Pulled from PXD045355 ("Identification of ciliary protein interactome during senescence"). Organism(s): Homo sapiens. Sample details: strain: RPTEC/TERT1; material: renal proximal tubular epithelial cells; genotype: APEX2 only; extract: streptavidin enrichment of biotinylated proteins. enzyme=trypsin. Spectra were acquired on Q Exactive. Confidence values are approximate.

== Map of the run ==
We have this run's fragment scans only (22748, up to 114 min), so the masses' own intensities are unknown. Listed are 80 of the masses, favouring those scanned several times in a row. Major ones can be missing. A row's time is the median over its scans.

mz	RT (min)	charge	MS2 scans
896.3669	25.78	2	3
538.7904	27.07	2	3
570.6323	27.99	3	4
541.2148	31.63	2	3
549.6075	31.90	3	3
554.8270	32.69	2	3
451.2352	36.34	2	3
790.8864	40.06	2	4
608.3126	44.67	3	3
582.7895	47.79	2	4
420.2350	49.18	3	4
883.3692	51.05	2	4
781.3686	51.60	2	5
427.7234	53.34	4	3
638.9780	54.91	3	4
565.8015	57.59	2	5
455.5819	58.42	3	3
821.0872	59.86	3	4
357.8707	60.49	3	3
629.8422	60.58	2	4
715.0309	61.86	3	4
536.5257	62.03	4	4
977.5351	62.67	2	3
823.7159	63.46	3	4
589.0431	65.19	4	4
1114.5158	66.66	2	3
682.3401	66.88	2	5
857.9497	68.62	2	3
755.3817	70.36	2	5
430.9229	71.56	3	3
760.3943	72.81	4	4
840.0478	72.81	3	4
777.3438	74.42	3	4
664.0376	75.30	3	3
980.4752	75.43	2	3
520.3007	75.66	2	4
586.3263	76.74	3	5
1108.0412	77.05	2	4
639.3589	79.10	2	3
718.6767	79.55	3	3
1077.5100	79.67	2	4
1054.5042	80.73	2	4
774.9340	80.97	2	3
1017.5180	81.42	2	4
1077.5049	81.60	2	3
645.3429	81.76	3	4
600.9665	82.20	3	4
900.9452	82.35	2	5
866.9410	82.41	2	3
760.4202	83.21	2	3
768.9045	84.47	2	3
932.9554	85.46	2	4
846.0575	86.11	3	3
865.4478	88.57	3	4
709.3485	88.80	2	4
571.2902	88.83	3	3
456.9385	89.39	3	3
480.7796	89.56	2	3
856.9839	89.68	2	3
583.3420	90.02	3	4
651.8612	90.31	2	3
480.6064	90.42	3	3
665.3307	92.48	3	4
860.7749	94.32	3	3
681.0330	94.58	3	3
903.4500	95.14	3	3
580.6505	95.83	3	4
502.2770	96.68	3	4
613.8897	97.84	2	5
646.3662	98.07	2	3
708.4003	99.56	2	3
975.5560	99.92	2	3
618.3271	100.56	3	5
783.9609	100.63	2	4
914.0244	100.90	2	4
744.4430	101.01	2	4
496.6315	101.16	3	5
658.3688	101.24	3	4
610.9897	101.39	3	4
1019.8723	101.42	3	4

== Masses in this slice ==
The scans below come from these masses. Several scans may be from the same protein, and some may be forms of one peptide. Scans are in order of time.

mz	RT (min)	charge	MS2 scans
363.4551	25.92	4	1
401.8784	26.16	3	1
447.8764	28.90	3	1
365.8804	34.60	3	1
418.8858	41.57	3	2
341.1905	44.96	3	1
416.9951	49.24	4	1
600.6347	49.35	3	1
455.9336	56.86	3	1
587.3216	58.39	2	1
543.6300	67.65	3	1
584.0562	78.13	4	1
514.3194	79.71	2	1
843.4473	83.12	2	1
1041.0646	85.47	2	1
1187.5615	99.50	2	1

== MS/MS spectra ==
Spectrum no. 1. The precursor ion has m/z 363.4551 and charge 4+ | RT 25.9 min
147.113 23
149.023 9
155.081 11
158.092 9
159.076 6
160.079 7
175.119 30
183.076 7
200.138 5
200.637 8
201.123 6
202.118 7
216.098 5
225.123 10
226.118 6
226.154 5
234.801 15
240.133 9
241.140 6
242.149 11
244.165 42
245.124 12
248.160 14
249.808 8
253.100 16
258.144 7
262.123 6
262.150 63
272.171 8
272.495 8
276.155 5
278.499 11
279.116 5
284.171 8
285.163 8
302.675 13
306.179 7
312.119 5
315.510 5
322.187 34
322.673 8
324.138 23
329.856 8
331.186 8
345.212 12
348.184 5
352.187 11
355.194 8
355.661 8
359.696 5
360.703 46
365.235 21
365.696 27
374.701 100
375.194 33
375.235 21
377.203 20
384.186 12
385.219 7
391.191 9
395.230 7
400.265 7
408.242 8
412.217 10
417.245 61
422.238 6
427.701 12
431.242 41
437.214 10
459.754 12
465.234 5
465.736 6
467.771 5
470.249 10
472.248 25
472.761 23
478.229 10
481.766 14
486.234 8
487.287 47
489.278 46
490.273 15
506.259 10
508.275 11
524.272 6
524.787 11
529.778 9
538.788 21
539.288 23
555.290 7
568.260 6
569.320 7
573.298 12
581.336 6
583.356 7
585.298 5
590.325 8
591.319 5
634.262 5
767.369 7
Putative peptide: RRPGHGSLTNISR
Probability: 0.99
Competing matches: none close
Protein: SLIT-ROBO Rho GTPase-activating protein 1 (SRGAP1, Q7Z6B7)
Assignments: 175.119 (y1+ +R), 262.150 (y2+ +S), 375.235 (y3+ +I), 489.278 (y4+ +N), 590.325 (y5+ +T), 302.675 (b5++), 202.118 (b5+++), 331.186 (b6++ +G), 374.701 (b7++ +S), 431.242 (b8++ +L), 481.766 (b9++ +T), 538.788 (b10++ +N), 158.092 (y1-NH3+), 245.124 (y2-NH3+), 472.248 (y4-NH3+), 573.298 (y5-NH3+), 322.673 (b6-NH3++), 365.696 (b7-H2O++), 422.238 (b8-H2O++), 472.761 (b9-H2O++), 529.778 (b10-H2O++), 240.133 (GSL-H2O internal), 258.144 (GSL internal), 539.288 (b10++ M+1)

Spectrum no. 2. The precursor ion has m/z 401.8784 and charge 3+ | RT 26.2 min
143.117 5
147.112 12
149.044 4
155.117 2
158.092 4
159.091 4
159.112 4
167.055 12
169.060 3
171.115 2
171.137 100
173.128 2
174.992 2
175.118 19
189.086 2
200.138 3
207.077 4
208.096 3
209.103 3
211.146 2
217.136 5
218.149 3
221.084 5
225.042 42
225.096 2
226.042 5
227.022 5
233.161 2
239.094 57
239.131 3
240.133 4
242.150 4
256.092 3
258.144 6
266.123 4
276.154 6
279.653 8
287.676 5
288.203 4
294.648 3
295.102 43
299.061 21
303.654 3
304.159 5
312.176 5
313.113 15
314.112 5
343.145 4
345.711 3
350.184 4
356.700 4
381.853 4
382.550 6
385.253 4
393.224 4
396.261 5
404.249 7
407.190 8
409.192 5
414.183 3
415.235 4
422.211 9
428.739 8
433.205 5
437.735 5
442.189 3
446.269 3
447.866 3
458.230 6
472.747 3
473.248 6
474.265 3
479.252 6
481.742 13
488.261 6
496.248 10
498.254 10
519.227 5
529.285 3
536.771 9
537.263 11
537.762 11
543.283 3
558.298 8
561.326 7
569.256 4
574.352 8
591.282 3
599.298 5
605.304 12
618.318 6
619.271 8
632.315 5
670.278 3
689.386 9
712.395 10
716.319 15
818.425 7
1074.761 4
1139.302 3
Putative peptide: LQGSEDGLKEK
Probability: 0.90
Competing matches: none close
Protein: RUN and FYVE domain-containing protein 2 (RUFY2, Q8WXA3)
Assignments: 147.112 (y1+ +K), 276.154 (y2+ +E), 404.249 (y3+ +K), 574.352 (y5+ +GL), 287.676 (y5++), 689.386 (y6+ +D), 818.425 (y7+ +E), 481.742 (y9++ +GS), 242.150 (b2+ +LQ), 258.144 (y2-H2O+), 536.771 (y10-H2O++), 537.263 (y10-NH3++), 537.762 (y10-NH3++ M+1)

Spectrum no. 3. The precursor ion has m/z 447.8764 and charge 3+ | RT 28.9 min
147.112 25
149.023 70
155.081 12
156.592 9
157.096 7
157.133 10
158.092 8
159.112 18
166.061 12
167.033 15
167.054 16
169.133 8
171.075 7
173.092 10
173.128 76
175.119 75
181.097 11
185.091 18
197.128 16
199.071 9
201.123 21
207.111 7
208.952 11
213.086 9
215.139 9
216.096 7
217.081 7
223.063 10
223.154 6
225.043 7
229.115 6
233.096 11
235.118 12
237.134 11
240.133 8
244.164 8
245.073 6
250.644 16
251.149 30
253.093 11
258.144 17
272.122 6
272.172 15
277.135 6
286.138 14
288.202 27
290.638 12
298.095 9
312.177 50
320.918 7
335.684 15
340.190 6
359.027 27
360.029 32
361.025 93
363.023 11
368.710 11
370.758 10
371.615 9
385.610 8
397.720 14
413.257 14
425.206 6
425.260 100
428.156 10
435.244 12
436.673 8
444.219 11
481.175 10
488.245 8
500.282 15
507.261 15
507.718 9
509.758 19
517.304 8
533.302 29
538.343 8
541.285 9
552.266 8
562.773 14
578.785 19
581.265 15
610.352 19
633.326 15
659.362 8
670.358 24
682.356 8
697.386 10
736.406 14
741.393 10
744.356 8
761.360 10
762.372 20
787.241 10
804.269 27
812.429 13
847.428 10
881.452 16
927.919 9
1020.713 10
Putative peptide: YC[+57.0215]HDNNIIHR
Probability: 0.99
Competing matches: none close
Protein: Peripheral plasma membrane protein CASK (CASK, O14936)
Assignments: 175.119 (y1+ +R), 312.177 (y2+ +H), 156.592 (y2++), 425.260 (y3+ +I), 538.343 (y4+ +I), 881.452 (y7+ +DNN), 509.758 (y8++ +H), 804.269 (b6+), 158.092 (y1-NH3+), 581.265 (y9-NH3++), 787.241 (b6-NH3+), 481.175 (HDNN internal)

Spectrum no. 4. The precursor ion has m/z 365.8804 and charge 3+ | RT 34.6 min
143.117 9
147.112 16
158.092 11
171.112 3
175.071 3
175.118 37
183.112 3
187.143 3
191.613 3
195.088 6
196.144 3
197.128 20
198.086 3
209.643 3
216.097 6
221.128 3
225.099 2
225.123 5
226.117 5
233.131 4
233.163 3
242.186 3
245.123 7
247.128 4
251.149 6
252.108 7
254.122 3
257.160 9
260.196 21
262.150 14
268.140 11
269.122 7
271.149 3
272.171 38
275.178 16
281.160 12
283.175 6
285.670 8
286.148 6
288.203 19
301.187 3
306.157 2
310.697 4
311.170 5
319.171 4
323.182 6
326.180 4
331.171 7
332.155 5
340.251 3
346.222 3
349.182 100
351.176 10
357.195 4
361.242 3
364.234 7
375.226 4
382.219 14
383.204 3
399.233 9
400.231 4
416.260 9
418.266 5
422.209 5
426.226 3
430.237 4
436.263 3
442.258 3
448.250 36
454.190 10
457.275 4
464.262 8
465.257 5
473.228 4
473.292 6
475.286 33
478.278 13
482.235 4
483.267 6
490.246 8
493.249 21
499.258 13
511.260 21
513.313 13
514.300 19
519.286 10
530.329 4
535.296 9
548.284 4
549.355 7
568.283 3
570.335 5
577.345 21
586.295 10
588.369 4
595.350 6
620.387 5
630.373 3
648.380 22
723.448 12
Putative peptide: LLHGGVAVSSR
Probability: 0.99
Competing matches: none close
Protein: Phosphatidylinositol 4-kinase beta (PI4KB, Q9UBF8)
Assignments: 175.118 (y1+ +R), 262.150 (y2+ +S), 349.182 (y3+ +S), 448.250 (y4+ +V), 519.286 (y5+ +A), 364.234 (b3+ +LLH), 478.278 (b5+ +GG), 577.345 (b6+ +V), 648.380 (b7+ +A), 158.092 (y1-NH3+), 245.123 (y2-NH3+), 331.171 (y3-H2O+), 332.155 (y3-NH3+), 430.237 (y4-H2O+), 426.226 (y9-H2O++), 346.222 (b3-H2O+), 630.373 (b7-H2O+), 620.387 (a7+), 252.108 (HGG internal), 351.176 (HGGV internal)

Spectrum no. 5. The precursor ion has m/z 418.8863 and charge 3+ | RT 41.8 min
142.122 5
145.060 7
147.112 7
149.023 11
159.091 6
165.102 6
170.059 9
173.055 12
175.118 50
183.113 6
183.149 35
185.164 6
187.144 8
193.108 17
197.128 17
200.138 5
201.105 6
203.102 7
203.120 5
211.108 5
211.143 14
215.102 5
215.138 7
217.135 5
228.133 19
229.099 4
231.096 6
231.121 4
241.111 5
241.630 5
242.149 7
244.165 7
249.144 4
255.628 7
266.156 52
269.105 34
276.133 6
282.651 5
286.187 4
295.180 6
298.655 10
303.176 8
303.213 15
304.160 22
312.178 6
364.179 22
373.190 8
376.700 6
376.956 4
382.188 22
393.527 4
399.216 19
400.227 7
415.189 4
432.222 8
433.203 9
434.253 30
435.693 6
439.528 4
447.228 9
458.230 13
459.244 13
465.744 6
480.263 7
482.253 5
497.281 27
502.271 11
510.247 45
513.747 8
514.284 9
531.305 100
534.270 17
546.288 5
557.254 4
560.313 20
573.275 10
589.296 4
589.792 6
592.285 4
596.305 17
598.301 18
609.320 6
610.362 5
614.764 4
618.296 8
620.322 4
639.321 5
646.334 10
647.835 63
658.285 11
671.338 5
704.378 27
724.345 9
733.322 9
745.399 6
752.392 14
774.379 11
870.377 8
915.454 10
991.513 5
Putative peptide: HMLQVDPMKR
Probability: 0.99
Competing matches: none close
Protein: 5'-AMP-activated protein kinase catalytic subunit alpha-1 (PRKAA1, Q13131)
Assignments: 175.118 (y1+ +R), 303.213 (y2+ +K), 434.253 (y3+ +M), 531.305 (y4+ +P), 266.156 (y4++), 646.334 (y5+ +D), 745.399 (y6+ +V), 269.105 (b2+ +HM), 382.188 (b3+ +L), 510.247 (b4+ +Q), 255.628 (b4++), 609.320 (b5+ +V), 724.345 (b6+ +D), 286.187 (y2-NH3+), 514.284 (y4-NH3+), 364.179 (b3-H2O+), 592.285 (b5-NH3+), 241.111 (a2+), 482.253 (a4+), 373.190 (MLQ internal)

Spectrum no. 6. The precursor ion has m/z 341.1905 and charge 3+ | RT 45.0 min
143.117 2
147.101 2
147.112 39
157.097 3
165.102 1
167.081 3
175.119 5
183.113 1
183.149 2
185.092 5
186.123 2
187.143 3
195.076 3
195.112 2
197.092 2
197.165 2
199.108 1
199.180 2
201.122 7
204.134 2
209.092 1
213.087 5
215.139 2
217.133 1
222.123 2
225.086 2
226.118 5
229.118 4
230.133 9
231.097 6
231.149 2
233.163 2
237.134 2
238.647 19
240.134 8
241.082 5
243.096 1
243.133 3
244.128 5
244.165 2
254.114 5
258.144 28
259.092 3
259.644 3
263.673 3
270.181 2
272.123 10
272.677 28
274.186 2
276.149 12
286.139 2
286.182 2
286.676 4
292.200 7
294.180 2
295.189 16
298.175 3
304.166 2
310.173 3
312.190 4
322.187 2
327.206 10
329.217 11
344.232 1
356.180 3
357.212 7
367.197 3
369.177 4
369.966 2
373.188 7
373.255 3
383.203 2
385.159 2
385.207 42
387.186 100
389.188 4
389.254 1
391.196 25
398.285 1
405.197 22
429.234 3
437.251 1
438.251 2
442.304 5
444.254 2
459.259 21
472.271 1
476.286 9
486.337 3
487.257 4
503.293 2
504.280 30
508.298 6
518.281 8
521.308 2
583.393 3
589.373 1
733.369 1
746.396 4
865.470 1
Putative peptide: FKDLIEEK
Probability: 0.99
Competing matches: none close
Protein: 4'-phosphopantetheine phosphatase (PANK4, Q9NVE7)
Assignments: 147.112 (y1+ +K), 405.197 (y3+ +EE), 518.281 (y4+ +I), 259.644 (y4++), 391.196 (b3+ +FKD), 504.280 (b4+ +L), 258.144 (y2-H2O+), 387.186 (y3-H2O+), 429.234 (y7-NH3++), 373.188 (b3-H2O+), 487.257 (b4-NH3+), 244.128 (b4-NH3++), 476.286 (a4+), 201.122 (DL-CO internal), 215.139 (IE-CO internal), 229.118 (DL internal), 231.097 (EE-CO internal), 241.082 (EE-H2O internal), 243.133 (IE internal), 259.092 (EE internal), 357.212 (KDL internal)

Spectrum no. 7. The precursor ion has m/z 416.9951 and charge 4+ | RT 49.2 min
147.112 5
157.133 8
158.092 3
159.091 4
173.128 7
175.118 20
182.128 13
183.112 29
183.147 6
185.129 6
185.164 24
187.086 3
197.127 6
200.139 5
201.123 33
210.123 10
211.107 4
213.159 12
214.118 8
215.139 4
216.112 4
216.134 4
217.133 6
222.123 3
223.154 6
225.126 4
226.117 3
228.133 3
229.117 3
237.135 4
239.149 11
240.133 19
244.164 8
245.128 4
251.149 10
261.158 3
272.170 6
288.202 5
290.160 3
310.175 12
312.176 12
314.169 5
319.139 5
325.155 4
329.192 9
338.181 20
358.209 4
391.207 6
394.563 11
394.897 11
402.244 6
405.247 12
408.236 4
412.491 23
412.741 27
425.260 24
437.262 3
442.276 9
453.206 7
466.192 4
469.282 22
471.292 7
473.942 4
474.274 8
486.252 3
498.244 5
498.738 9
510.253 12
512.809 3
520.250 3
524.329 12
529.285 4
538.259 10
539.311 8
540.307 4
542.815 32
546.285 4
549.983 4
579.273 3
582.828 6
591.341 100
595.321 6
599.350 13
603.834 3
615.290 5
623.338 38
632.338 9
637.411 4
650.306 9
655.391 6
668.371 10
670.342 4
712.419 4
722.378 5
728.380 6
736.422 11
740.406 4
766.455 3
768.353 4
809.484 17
Putative peptide: QVQKPFLRPELGPR
Probability: 0.99
Competing matches: none close
Protein: Ubiquitin conjugation factor E4 B (UBE4B, O95155)
Assignments: 175.118 (y1+ +R), 272.170 (y2+ +P), 329.192 (y3+ +G), 442.276 (y4+ +L), 668.371 (y6+ +PE), 412.741 (y7++ +R), 469.282 (y8++ +L), 542.815 (y9++ +F), 591.341 (y10++ +P), 394.563 (y10+++), 655.391 (y11++ +K), 437.262 (y11+++), 228.133 (b2+ +QV), 158.092 (y1-NH3+), 582.828 (y10-NH3++), 210.123 (b2-H2O+), 211.107 (b2-NH3+), 338.181 (b3-H2O+), 539.311 (b9-NH3++), 603.834 (b10-NH3++), 200.139 (a2+), 412.491 (parent-H2O++++), 358.209 (PFL internal), 740.406 (PFLRPE internal), 394.897 (y10+++ M+1)

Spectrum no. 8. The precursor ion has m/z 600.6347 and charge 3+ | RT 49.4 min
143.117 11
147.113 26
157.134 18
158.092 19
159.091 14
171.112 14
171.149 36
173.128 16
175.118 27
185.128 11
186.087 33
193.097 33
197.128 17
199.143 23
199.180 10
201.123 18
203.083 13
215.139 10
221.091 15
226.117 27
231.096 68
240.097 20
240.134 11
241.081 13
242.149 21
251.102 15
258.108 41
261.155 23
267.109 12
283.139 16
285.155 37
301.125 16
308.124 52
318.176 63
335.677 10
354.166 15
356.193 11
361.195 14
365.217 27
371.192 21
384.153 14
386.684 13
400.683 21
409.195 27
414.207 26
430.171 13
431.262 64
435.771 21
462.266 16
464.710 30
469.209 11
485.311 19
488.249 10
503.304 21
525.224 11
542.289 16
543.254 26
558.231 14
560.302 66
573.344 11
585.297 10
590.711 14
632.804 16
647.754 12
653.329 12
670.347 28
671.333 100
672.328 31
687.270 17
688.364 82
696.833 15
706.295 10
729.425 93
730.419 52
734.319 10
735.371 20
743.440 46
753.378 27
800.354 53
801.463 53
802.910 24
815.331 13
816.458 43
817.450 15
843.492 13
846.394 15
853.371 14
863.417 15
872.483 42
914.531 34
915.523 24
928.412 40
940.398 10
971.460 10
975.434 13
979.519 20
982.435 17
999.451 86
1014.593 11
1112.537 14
Putative peptide: IYHEQEQALQELGNK
Probability: 0.99
Competing matches: none close
Protein: RUN and FYVE domain-containing protein 2 (RUFY2, Q8WXA3)
Assignments: 147.113 (y1+ +K), 261.155 (y2+ +N), 318.176 (y3+ +G), 431.262 (y4+ +L), 560.302 (y5+ +E), 688.364 (y6+ +Q), 872.483 (y8+ +AL), 414.207 (b3+ +IYH), 543.254 (b4+ +E), 800.354 (b6+ +QE), 400.683 (b6++), 928.412 (b7+ +Q), 464.710 (b7++), 999.451 (b8+ +A), 1112.537 (b9+ +L), 542.289 (y5-H2O+), 670.347 (y6-H2O+), 671.333 (y6-NH3+), 335.677 (y6-H2O++), 753.378 (y13-H2O++), 982.435 (b8-NH3+), 971.460 (a8+), 285.155 (LGN internal), 371.192 (LQE internal), 430.171 (YHE internal), 558.231 (YHEQ internal)

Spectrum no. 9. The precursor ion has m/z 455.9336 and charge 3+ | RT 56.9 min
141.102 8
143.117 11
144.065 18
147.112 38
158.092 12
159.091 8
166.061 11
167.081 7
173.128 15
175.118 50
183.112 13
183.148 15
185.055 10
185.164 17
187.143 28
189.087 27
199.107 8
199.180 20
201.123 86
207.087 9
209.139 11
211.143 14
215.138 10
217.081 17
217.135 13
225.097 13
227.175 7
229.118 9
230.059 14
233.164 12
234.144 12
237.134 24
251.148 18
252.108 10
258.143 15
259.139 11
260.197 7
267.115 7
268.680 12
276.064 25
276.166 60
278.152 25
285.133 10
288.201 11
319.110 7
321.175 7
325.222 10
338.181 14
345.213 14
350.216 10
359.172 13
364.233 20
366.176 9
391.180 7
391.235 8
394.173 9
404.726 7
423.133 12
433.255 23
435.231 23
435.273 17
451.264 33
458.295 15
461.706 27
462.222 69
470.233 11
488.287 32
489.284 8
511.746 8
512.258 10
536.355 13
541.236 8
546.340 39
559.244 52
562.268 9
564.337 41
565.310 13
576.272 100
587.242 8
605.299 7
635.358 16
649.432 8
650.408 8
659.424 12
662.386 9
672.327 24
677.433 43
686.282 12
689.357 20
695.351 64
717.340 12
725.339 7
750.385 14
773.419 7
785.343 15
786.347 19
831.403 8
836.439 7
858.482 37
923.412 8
Putative peptide: ILHSILLNGETR
Probability: 0.99
Competing matches: none close
Protein: Ubiquitin conjugation factor E4 B (UBE4B, O95155)
Assignments: 175.118 (y1+ +R), 276.166 (y2+ +T), 576.272 (y5+ +NGE), 689.357 (y6+ +L), 227.175 (b2+ +IL), 364.233 (b3+ +H), 451.264 (b4+ +S), 677.433 (b6+ +IL), 158.092 (y1-NH3+), 259.139 (y2-NH3+), 559.244 (y5-NH3+), 672.327 (y6-NH3+), 433.255 (b4-H2O+), 546.340 (b5-H2O+), 659.424 (b6-H2O+), 199.180 (a2+), 338.181 (LHS internal)

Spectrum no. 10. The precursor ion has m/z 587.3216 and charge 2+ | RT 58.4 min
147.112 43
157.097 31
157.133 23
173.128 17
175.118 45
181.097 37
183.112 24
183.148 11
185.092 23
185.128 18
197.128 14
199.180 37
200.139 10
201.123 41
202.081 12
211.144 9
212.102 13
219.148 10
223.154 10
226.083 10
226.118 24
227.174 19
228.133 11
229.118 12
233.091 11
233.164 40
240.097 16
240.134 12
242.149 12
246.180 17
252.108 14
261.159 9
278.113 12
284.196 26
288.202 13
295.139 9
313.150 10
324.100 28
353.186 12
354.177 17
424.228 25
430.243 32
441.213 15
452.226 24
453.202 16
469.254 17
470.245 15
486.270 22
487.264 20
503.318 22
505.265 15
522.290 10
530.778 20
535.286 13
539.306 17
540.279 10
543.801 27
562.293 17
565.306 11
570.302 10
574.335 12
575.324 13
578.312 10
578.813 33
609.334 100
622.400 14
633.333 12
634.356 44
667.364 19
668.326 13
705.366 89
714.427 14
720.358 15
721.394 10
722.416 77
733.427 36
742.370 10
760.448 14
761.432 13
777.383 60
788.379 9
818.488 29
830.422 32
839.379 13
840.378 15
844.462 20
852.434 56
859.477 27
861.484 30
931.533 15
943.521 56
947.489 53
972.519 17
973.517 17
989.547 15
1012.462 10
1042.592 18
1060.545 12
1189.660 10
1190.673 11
Putative peptide: SPQQVMGSLVK
Probability: 0.90
Competing matches: none close
Protein: Cytosolic iron-sulfur assembly component 3 (CIAO3, Q9H6Q4) (or a close relative)
Assignments: 147.112 (y1+ +K), 246.180 (y2+ +V), 503.318 (y5+ +GSL), 634.356 (y6+ +M), 733.427 (y7+ +V), 861.484 (y8+ +Q), 989.547 (y9+ +Q), 543.801 (y10++ +P), 185.092 (b2+ +SP), 313.150 (b3+ +Q), 441.213 (b4+ +Q), 540.279 (b5+ +V), 844.462 (y8-NH3+), 972.519 (y9-NH3+), 486.270 (y9-H2O++), 535.286 (y10-NH3++), 295.139 (b3-H2O+), 157.097 (a2+), 578.312 (parent-H2O++), 354.177 (PQQ internal)
Likely co-fragmented peptide: LSNHISSLFR/2 at m/z 587.32, with 175.118 (y1+), 201.123 (b2+), 452.226 (b4+), 565.306 (b5+), 609.334 (y5+), 722.416 (y6+), 859.477 (y7+), 973.517 (y8+), 1060.545 (y9+)

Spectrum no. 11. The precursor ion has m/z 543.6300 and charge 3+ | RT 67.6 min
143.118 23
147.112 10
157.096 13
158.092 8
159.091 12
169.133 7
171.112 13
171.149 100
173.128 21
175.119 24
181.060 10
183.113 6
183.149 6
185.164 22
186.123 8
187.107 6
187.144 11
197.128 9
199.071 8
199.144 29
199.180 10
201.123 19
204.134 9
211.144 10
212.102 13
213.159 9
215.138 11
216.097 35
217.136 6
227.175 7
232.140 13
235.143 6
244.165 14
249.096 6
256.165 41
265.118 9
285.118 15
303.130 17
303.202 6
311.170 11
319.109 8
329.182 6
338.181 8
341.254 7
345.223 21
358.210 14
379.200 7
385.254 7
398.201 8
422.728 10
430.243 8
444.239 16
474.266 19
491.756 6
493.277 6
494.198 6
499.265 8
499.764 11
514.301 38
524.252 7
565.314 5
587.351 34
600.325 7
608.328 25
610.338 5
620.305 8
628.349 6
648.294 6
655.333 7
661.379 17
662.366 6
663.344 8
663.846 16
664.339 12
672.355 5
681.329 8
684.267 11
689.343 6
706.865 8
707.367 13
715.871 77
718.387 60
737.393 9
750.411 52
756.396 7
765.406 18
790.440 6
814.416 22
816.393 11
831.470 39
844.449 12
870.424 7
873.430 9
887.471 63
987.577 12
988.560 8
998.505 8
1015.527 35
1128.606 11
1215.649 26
Putative peptide: VVSQSLQHYLELGR
Probability: 0.99
Competing matches: none close
Protein: Ubiquitin conjugation factor E4 B (UBE4B, O95155)
Assignments: 175.119 (y1+ +R), 232.140 (y2+ +G), 345.223 (y3+ +L), 474.266 (y4+ +E), 587.351 (y5+ +L), 750.411 (y6+ +Y), 887.471 (y7+ +H), 444.239 (y7++), 1015.527 (y8+ +Q), 1128.606 (y9+ +L), 1215.649 (y10+ +S), 608.328 (y10++), 672.355 (y11++ +Q), 715.871 (y12++ +S), 765.406 (y13++ +V), 199.144 (b2+ +VV), 158.092 (y1-NH3+), 998.505 (y8-NH3+), 499.265 (y8-H2O++), 663.344 (y11-H2O++), 663.846 (y11-NH3++), 706.865 (y12-H2O++), 756.396 (y13-H2O++), 171.149 (a2+), 143.118 (LG-CO internal), 171.112 (LG internal), 173.128 (SL-CO internal), 183.113 (SL-H2O internal), 187.107 (VS internal), 201.123 (SL internal), 216.097 (SQ internal), 285.118 (SQS-H2O internal), 303.130 (SQS internal), 311.170 (QSL-H2O internal), 329.182 (QSL internal)

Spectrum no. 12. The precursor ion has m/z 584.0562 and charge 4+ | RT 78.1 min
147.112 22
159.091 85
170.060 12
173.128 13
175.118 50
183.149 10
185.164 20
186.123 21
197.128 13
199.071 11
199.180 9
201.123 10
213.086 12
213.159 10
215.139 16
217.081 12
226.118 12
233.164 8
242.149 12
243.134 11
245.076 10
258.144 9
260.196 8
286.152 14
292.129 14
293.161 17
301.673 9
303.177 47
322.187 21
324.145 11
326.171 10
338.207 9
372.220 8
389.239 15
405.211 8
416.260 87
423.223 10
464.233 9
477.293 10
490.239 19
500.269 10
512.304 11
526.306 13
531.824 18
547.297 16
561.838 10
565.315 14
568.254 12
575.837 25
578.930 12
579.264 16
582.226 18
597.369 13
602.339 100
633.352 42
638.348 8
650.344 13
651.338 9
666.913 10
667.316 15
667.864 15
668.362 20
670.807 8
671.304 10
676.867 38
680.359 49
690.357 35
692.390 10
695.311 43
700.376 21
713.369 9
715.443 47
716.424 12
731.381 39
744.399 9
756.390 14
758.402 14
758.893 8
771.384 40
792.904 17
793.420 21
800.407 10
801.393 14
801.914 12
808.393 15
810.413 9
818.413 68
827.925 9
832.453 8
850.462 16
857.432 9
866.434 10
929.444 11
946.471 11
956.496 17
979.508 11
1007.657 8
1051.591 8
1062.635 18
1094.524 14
Putative peptide: KLQERPWLVDSYSEWLQR
Probability: 0.99
Competing matches: none close
Protein: 4'-phosphopantetheine phosphatase (PANK4, Q9NVE7)
Assignments: 175.118 (y1+ +R), 303.177 (y2+ +Q), 416.260 (y3+ +L), 602.339 (y4+ +W), 301.673 (y4++), 731.381 (y5+ +E), 818.413 (y6+ +S), 526.306 (b8++), 575.837 (b9++ +V), 633.352 (b10++ +D), 676.867 (b11++ +S), 758.402 (b12++ +Y), 801.914 (b13++ +S), 866.434 (b14++ +E), 286.152 (y2-NH3+), 293.161 (y4-NH3++), 713.369 (y5-H2O+), 800.407 (y6-H2O+), 801.393 (y6-NH3+), 667.864 (b11-H2O++), 792.904 (b13-H2O++), 857.432 (b14-H2O++), 185.164 (LV-CO internal), 199.071 (SE-H2O internal), 213.159 (LV internal), 217.081 (SE internal), 242.149 (LQ internal), 159.091 (Imm-W), 668.362 (b11-H2O++ M+1)

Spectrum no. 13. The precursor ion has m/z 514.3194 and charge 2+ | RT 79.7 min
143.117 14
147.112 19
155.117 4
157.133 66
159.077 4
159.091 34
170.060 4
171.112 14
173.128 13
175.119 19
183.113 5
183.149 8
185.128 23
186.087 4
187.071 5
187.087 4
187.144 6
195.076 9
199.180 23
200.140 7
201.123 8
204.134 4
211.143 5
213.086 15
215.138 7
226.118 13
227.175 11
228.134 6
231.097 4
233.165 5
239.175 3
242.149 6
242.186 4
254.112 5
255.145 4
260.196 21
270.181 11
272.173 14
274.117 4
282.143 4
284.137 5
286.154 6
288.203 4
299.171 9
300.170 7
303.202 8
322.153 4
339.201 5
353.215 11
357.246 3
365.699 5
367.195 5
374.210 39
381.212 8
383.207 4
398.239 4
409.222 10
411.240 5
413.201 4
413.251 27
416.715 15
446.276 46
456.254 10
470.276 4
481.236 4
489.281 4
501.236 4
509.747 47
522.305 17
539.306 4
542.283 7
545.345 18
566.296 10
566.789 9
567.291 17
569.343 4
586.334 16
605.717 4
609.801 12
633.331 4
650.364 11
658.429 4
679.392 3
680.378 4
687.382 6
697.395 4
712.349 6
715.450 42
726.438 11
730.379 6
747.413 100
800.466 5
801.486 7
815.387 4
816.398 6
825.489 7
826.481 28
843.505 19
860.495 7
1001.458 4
Putative peptide: ALQGLVWLK
Probability: 0.99
Competing matches: none close
Protein: RUN and FYVE domain-containing protein 2 (RUFY2, Q8WXA3)
Assignments: 147.112 (y1+ +K), 260.196 (y2+ +L), 446.276 (y3+ +W), 545.345 (y4+ +V), 658.429 (y5+ +L), 715.450 (y6+ +G), 843.505 (y7+ +Q), 185.128 (b2+ +AL), 242.186 (y2-H2O+), 826.481 (y7-NH3+), 157.133 (a2+), 270.181 (GLV internal), 299.171 (LQG internal), 398.239 (QGLV internal), 159.091 (Imm-W)

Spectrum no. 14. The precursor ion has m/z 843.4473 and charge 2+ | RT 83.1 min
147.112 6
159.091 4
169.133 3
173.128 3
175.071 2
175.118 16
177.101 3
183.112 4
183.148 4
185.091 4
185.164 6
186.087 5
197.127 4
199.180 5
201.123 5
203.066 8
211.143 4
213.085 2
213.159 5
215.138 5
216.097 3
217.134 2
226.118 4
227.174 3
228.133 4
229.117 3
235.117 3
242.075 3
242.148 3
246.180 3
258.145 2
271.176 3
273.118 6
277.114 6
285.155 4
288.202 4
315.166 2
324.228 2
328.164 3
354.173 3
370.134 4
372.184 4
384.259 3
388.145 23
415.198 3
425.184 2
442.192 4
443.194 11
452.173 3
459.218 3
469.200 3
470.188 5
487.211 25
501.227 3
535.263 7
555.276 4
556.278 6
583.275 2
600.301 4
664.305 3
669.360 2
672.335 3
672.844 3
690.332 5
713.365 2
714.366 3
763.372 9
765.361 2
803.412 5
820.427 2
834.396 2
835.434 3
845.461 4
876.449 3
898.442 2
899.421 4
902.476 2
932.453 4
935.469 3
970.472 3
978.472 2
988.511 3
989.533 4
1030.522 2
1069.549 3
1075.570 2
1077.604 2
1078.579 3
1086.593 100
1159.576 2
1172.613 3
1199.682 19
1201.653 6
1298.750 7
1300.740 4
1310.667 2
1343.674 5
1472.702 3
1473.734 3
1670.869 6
Putative peptide: DSGQVIPLIVESC[+57.0215]IR
Probability: 0.99
Competing matches: none close
Protein: SLIT-ROBO Rho GTPase-activating protein 1 (SRGAP1, Q7Z6B7)
Assignments: 175.118 (y1+ +R), 288.202 (y2+ +I), 535.263 (y4+ +SC[+57.0215]), 664.305 (y5+ +E), 763.372 (y6+ +V), 876.449 (y7+ +I), 989.533 (y8+ +L), 1086.593 (y9+ +P), 1199.682 (y10+ +I), 1298.750 (y11+ +V), 203.066 (b2+ +DS), 388.145 (b4+ +GQ), 487.211 (b5+ +V), 600.301 (b6+ +I), 271.176 (y2-NH3+), 242.075 (b3-H2O+), 370.134 (b4-H2O+), 469.200 (b5-H2O+), 470.188 (b5-NH3+), 583.275 (b6-NH3+), 175.071 (a2+), 459.218 (a5+), 183.148 (IP-CO internal), 185.164 (VI-CO internal), 186.087 (GQ internal), 199.180 (LI-CO internal), 201.123 (VE-CO internal), 211.143 (IP internal), 213.159 (VI internal), 227.174 (LI internal), 228.133 (QV internal), 229.117 (VE internal), 273.118 (SGQ internal), 285.155 (GQV internal), 324.228 (IPL internal), 372.184 (SGQV internal)

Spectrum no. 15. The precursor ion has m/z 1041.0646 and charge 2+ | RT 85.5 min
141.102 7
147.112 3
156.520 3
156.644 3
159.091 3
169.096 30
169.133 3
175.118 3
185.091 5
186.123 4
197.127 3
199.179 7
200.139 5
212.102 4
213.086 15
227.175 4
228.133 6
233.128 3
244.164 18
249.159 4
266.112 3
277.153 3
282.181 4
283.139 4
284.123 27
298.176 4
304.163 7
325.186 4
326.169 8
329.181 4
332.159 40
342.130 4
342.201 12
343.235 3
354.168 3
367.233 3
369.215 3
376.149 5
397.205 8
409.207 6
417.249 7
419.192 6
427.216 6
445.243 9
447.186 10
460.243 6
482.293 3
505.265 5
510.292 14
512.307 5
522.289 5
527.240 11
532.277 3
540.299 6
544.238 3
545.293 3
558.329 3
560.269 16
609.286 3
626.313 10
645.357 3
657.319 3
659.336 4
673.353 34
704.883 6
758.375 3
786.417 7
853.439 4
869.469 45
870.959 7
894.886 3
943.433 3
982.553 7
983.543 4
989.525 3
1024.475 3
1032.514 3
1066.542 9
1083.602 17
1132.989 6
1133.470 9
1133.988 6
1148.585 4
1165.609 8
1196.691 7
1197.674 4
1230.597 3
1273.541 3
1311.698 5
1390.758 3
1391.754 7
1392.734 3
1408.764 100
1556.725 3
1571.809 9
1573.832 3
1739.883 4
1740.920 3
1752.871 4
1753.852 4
Putative peptide: ILDPAYPDITLPLNSDVPK
Probability: 0.99
Competing matches: none close
Protein: Ubiquitin conjugation factor E4 B (UBE4B, O95155)
Assignments: 147.112 (y1+ +K), 244.164 (y2+ +P), 343.235 (y3+ +V), 545.293 (y5+ +SD), 659.336 (y6+ +N), 869.469 (y8+ +PL), 982.553 (y9+ +L), 1083.602 (y10+ +T), 1196.691 (y11+ +I), 1408.764 (y13+ +PD), 704.883 (y13++), 786.417 (y14++ +Y), 227.175 (b2+ +IL), 342.201 (b3+ +D), 510.292 (b5+ +PA), 673.353 (b6+ +Y), 1390.758 (y13-H2O+), 199.179 (a2+), 482.293 (a5+), 645.357 (a6+), 141.102 (PA-CO internal), 169.096 (PA internal), 169.133 (VP-CO internal), 185.091 (DP-CO internal), 197.127 (VP internal), 200.139 (LN-CO internal), 213.086 (DP internal), 228.133 (LN internal), 284.123 (DPA internal), 325.186 (PLN internal), 326.169 (LDP internal), 332.159 (PAY internal), 376.149 (YPD internal), 397.205 (LDPA internal), 427.216 (PDIT internal), 447.186 (DPAY internal), 527.240 (PLNSD internal), 540.299 (PDITL internal), 544.238 (PAYPD internal), 626.313 (PLNSDV internal), 657.319 (PAYPDI internal)

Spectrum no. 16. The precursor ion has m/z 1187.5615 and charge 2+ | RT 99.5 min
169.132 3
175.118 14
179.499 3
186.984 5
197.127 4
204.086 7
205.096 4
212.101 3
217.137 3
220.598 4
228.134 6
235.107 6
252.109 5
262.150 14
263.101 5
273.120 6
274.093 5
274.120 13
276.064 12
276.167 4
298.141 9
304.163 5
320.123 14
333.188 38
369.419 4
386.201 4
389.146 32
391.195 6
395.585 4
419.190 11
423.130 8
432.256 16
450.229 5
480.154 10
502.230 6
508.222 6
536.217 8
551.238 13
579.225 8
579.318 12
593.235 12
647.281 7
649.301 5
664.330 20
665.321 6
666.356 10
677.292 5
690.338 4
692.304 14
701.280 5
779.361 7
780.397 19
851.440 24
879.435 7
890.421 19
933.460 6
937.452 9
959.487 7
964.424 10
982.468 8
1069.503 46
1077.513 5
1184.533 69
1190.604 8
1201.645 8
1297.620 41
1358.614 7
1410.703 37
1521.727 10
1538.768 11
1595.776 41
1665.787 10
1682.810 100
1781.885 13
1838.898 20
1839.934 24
Putative peptide: LC[+57.0215]DFGVSGQLIDSMANSFVGTR
Probability: 0.99
Competing matches: none close
Protein: Dual specificity mitogen-activated protein kinase kinase 1 (MAP2K1, Q02750) (or a close relative)
Assignments: 175.118 (y1+ +R), 276.167 (y2+ +T), 333.188 (y3+ +G), 432.256 (y4+ +V), 579.318 (y5+ +F), 666.356 (y6+ +S), 780.397 (y7+ +N), 851.440 (y8+ +A), 982.468 (y9+ +M), 1069.503 (y10+ +S), 1184.533 (y11+ +D), 1297.620 (y12+ +I), 649.301 (y12++), 1410.703 (y13+ +L), 1538.768 (y14+ +Q), 1595.776 (y15+ +G), 1682.810 (y16+ +S), 1781.885 (y17+ +V), 1838.898 (y18+ +G), 274.120 (b2+ +LC[+57.0215]), 389.146 (b3+ +D), 536.217 (b4+ +F), 593.235 (b5+ +G), 692.304 (b6+ +V), 964.424 (b9+ +SGQ), 1077.513 (b10+ +L), 1190.604 (b11+ +I), 1521.727 (y14-NH3+), 1665.787 (y16-NH3+), 508.222 (a4+), 205.096 (FG internal), 235.107 (SF internal), 263.101 (DF internal), 273.120 (SGQ internal), 276.064 (C[+57.0215]D internal), 304.163 (FGV internal), 320.123 (DFG internal), 386.201 (SGQL internal), 391.195 (FGVS internal), 419.190 (DFGV internal), 423.130 (C[+57.0215]DF internal), 480.154 (C[+57.0215]DFG internal)

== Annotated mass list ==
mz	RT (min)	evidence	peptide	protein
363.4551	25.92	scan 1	RRPGHGSLTNISR	SRGAP1
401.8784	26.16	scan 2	LQGSEDGLKEK	RUFY2
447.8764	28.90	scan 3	YC[+57.0215]HDNNIIHR	CASK
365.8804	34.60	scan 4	LLHGGVAVSSR	PI4KB
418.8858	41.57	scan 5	HMLQVDPMKR	PRKAA1
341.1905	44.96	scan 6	FKDLIEEK	PANK4
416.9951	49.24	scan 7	QVQKPFLRPELGPR	UBE4B
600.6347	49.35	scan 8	IYHEQEQALQELGNK	RUFY2
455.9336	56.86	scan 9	ILHSILLNGETR	UBE4B
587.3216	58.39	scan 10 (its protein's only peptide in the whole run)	SPQQVMGSLVK	CIAO3 (or a close relative) (rests on one peptide)
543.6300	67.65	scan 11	VVSQSLQHYLELGR	UBE4B
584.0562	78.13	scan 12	KLQERPWLVDSYSEWLQR	PANK4
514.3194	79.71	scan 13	ALQGLVWLK	RUFY2
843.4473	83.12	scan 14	DSGQVIPLIVESC[+57.0215]IR	SRGAP1
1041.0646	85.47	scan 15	ILDPAYPDITLPLNSDVPK	UBE4B
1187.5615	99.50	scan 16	LC[+57.0215]DFGVSGQLIDSMANSFVGTR	MAP2K1 (or a close relative)

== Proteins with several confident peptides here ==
- Scans 1 and 14: 2 peptides of SLIT-ROBO Rho GTPase-activating protein 1 (SRGAP1, Q7Z6B7). These scans cover residues 514-528 and 911-923 of its 1085 residues.
- Scans 2, 8 and 13: 3 peptides of RUN and FYVE domain-containing protein 2 (RUFY2, Q8WXA3). These scans cover residues 368-378, 500-514 and 531-539 of its 606 residues.
- Scans 6 and 12: 2 peptides of 4'-phosphopantetheine phosphatase (PANK4, Q9NVE7). These scans cover residues 130-137 and 592-609 of its 773 residues.
- Scans 7, 9, 11 and 15: 4 peptides of Ubiquitin conjugation factor E4 B (UBE4B, O95155). These scans cover residues 624-637, 643-654, 857-875 and 1103-1116 of its 1302 residues.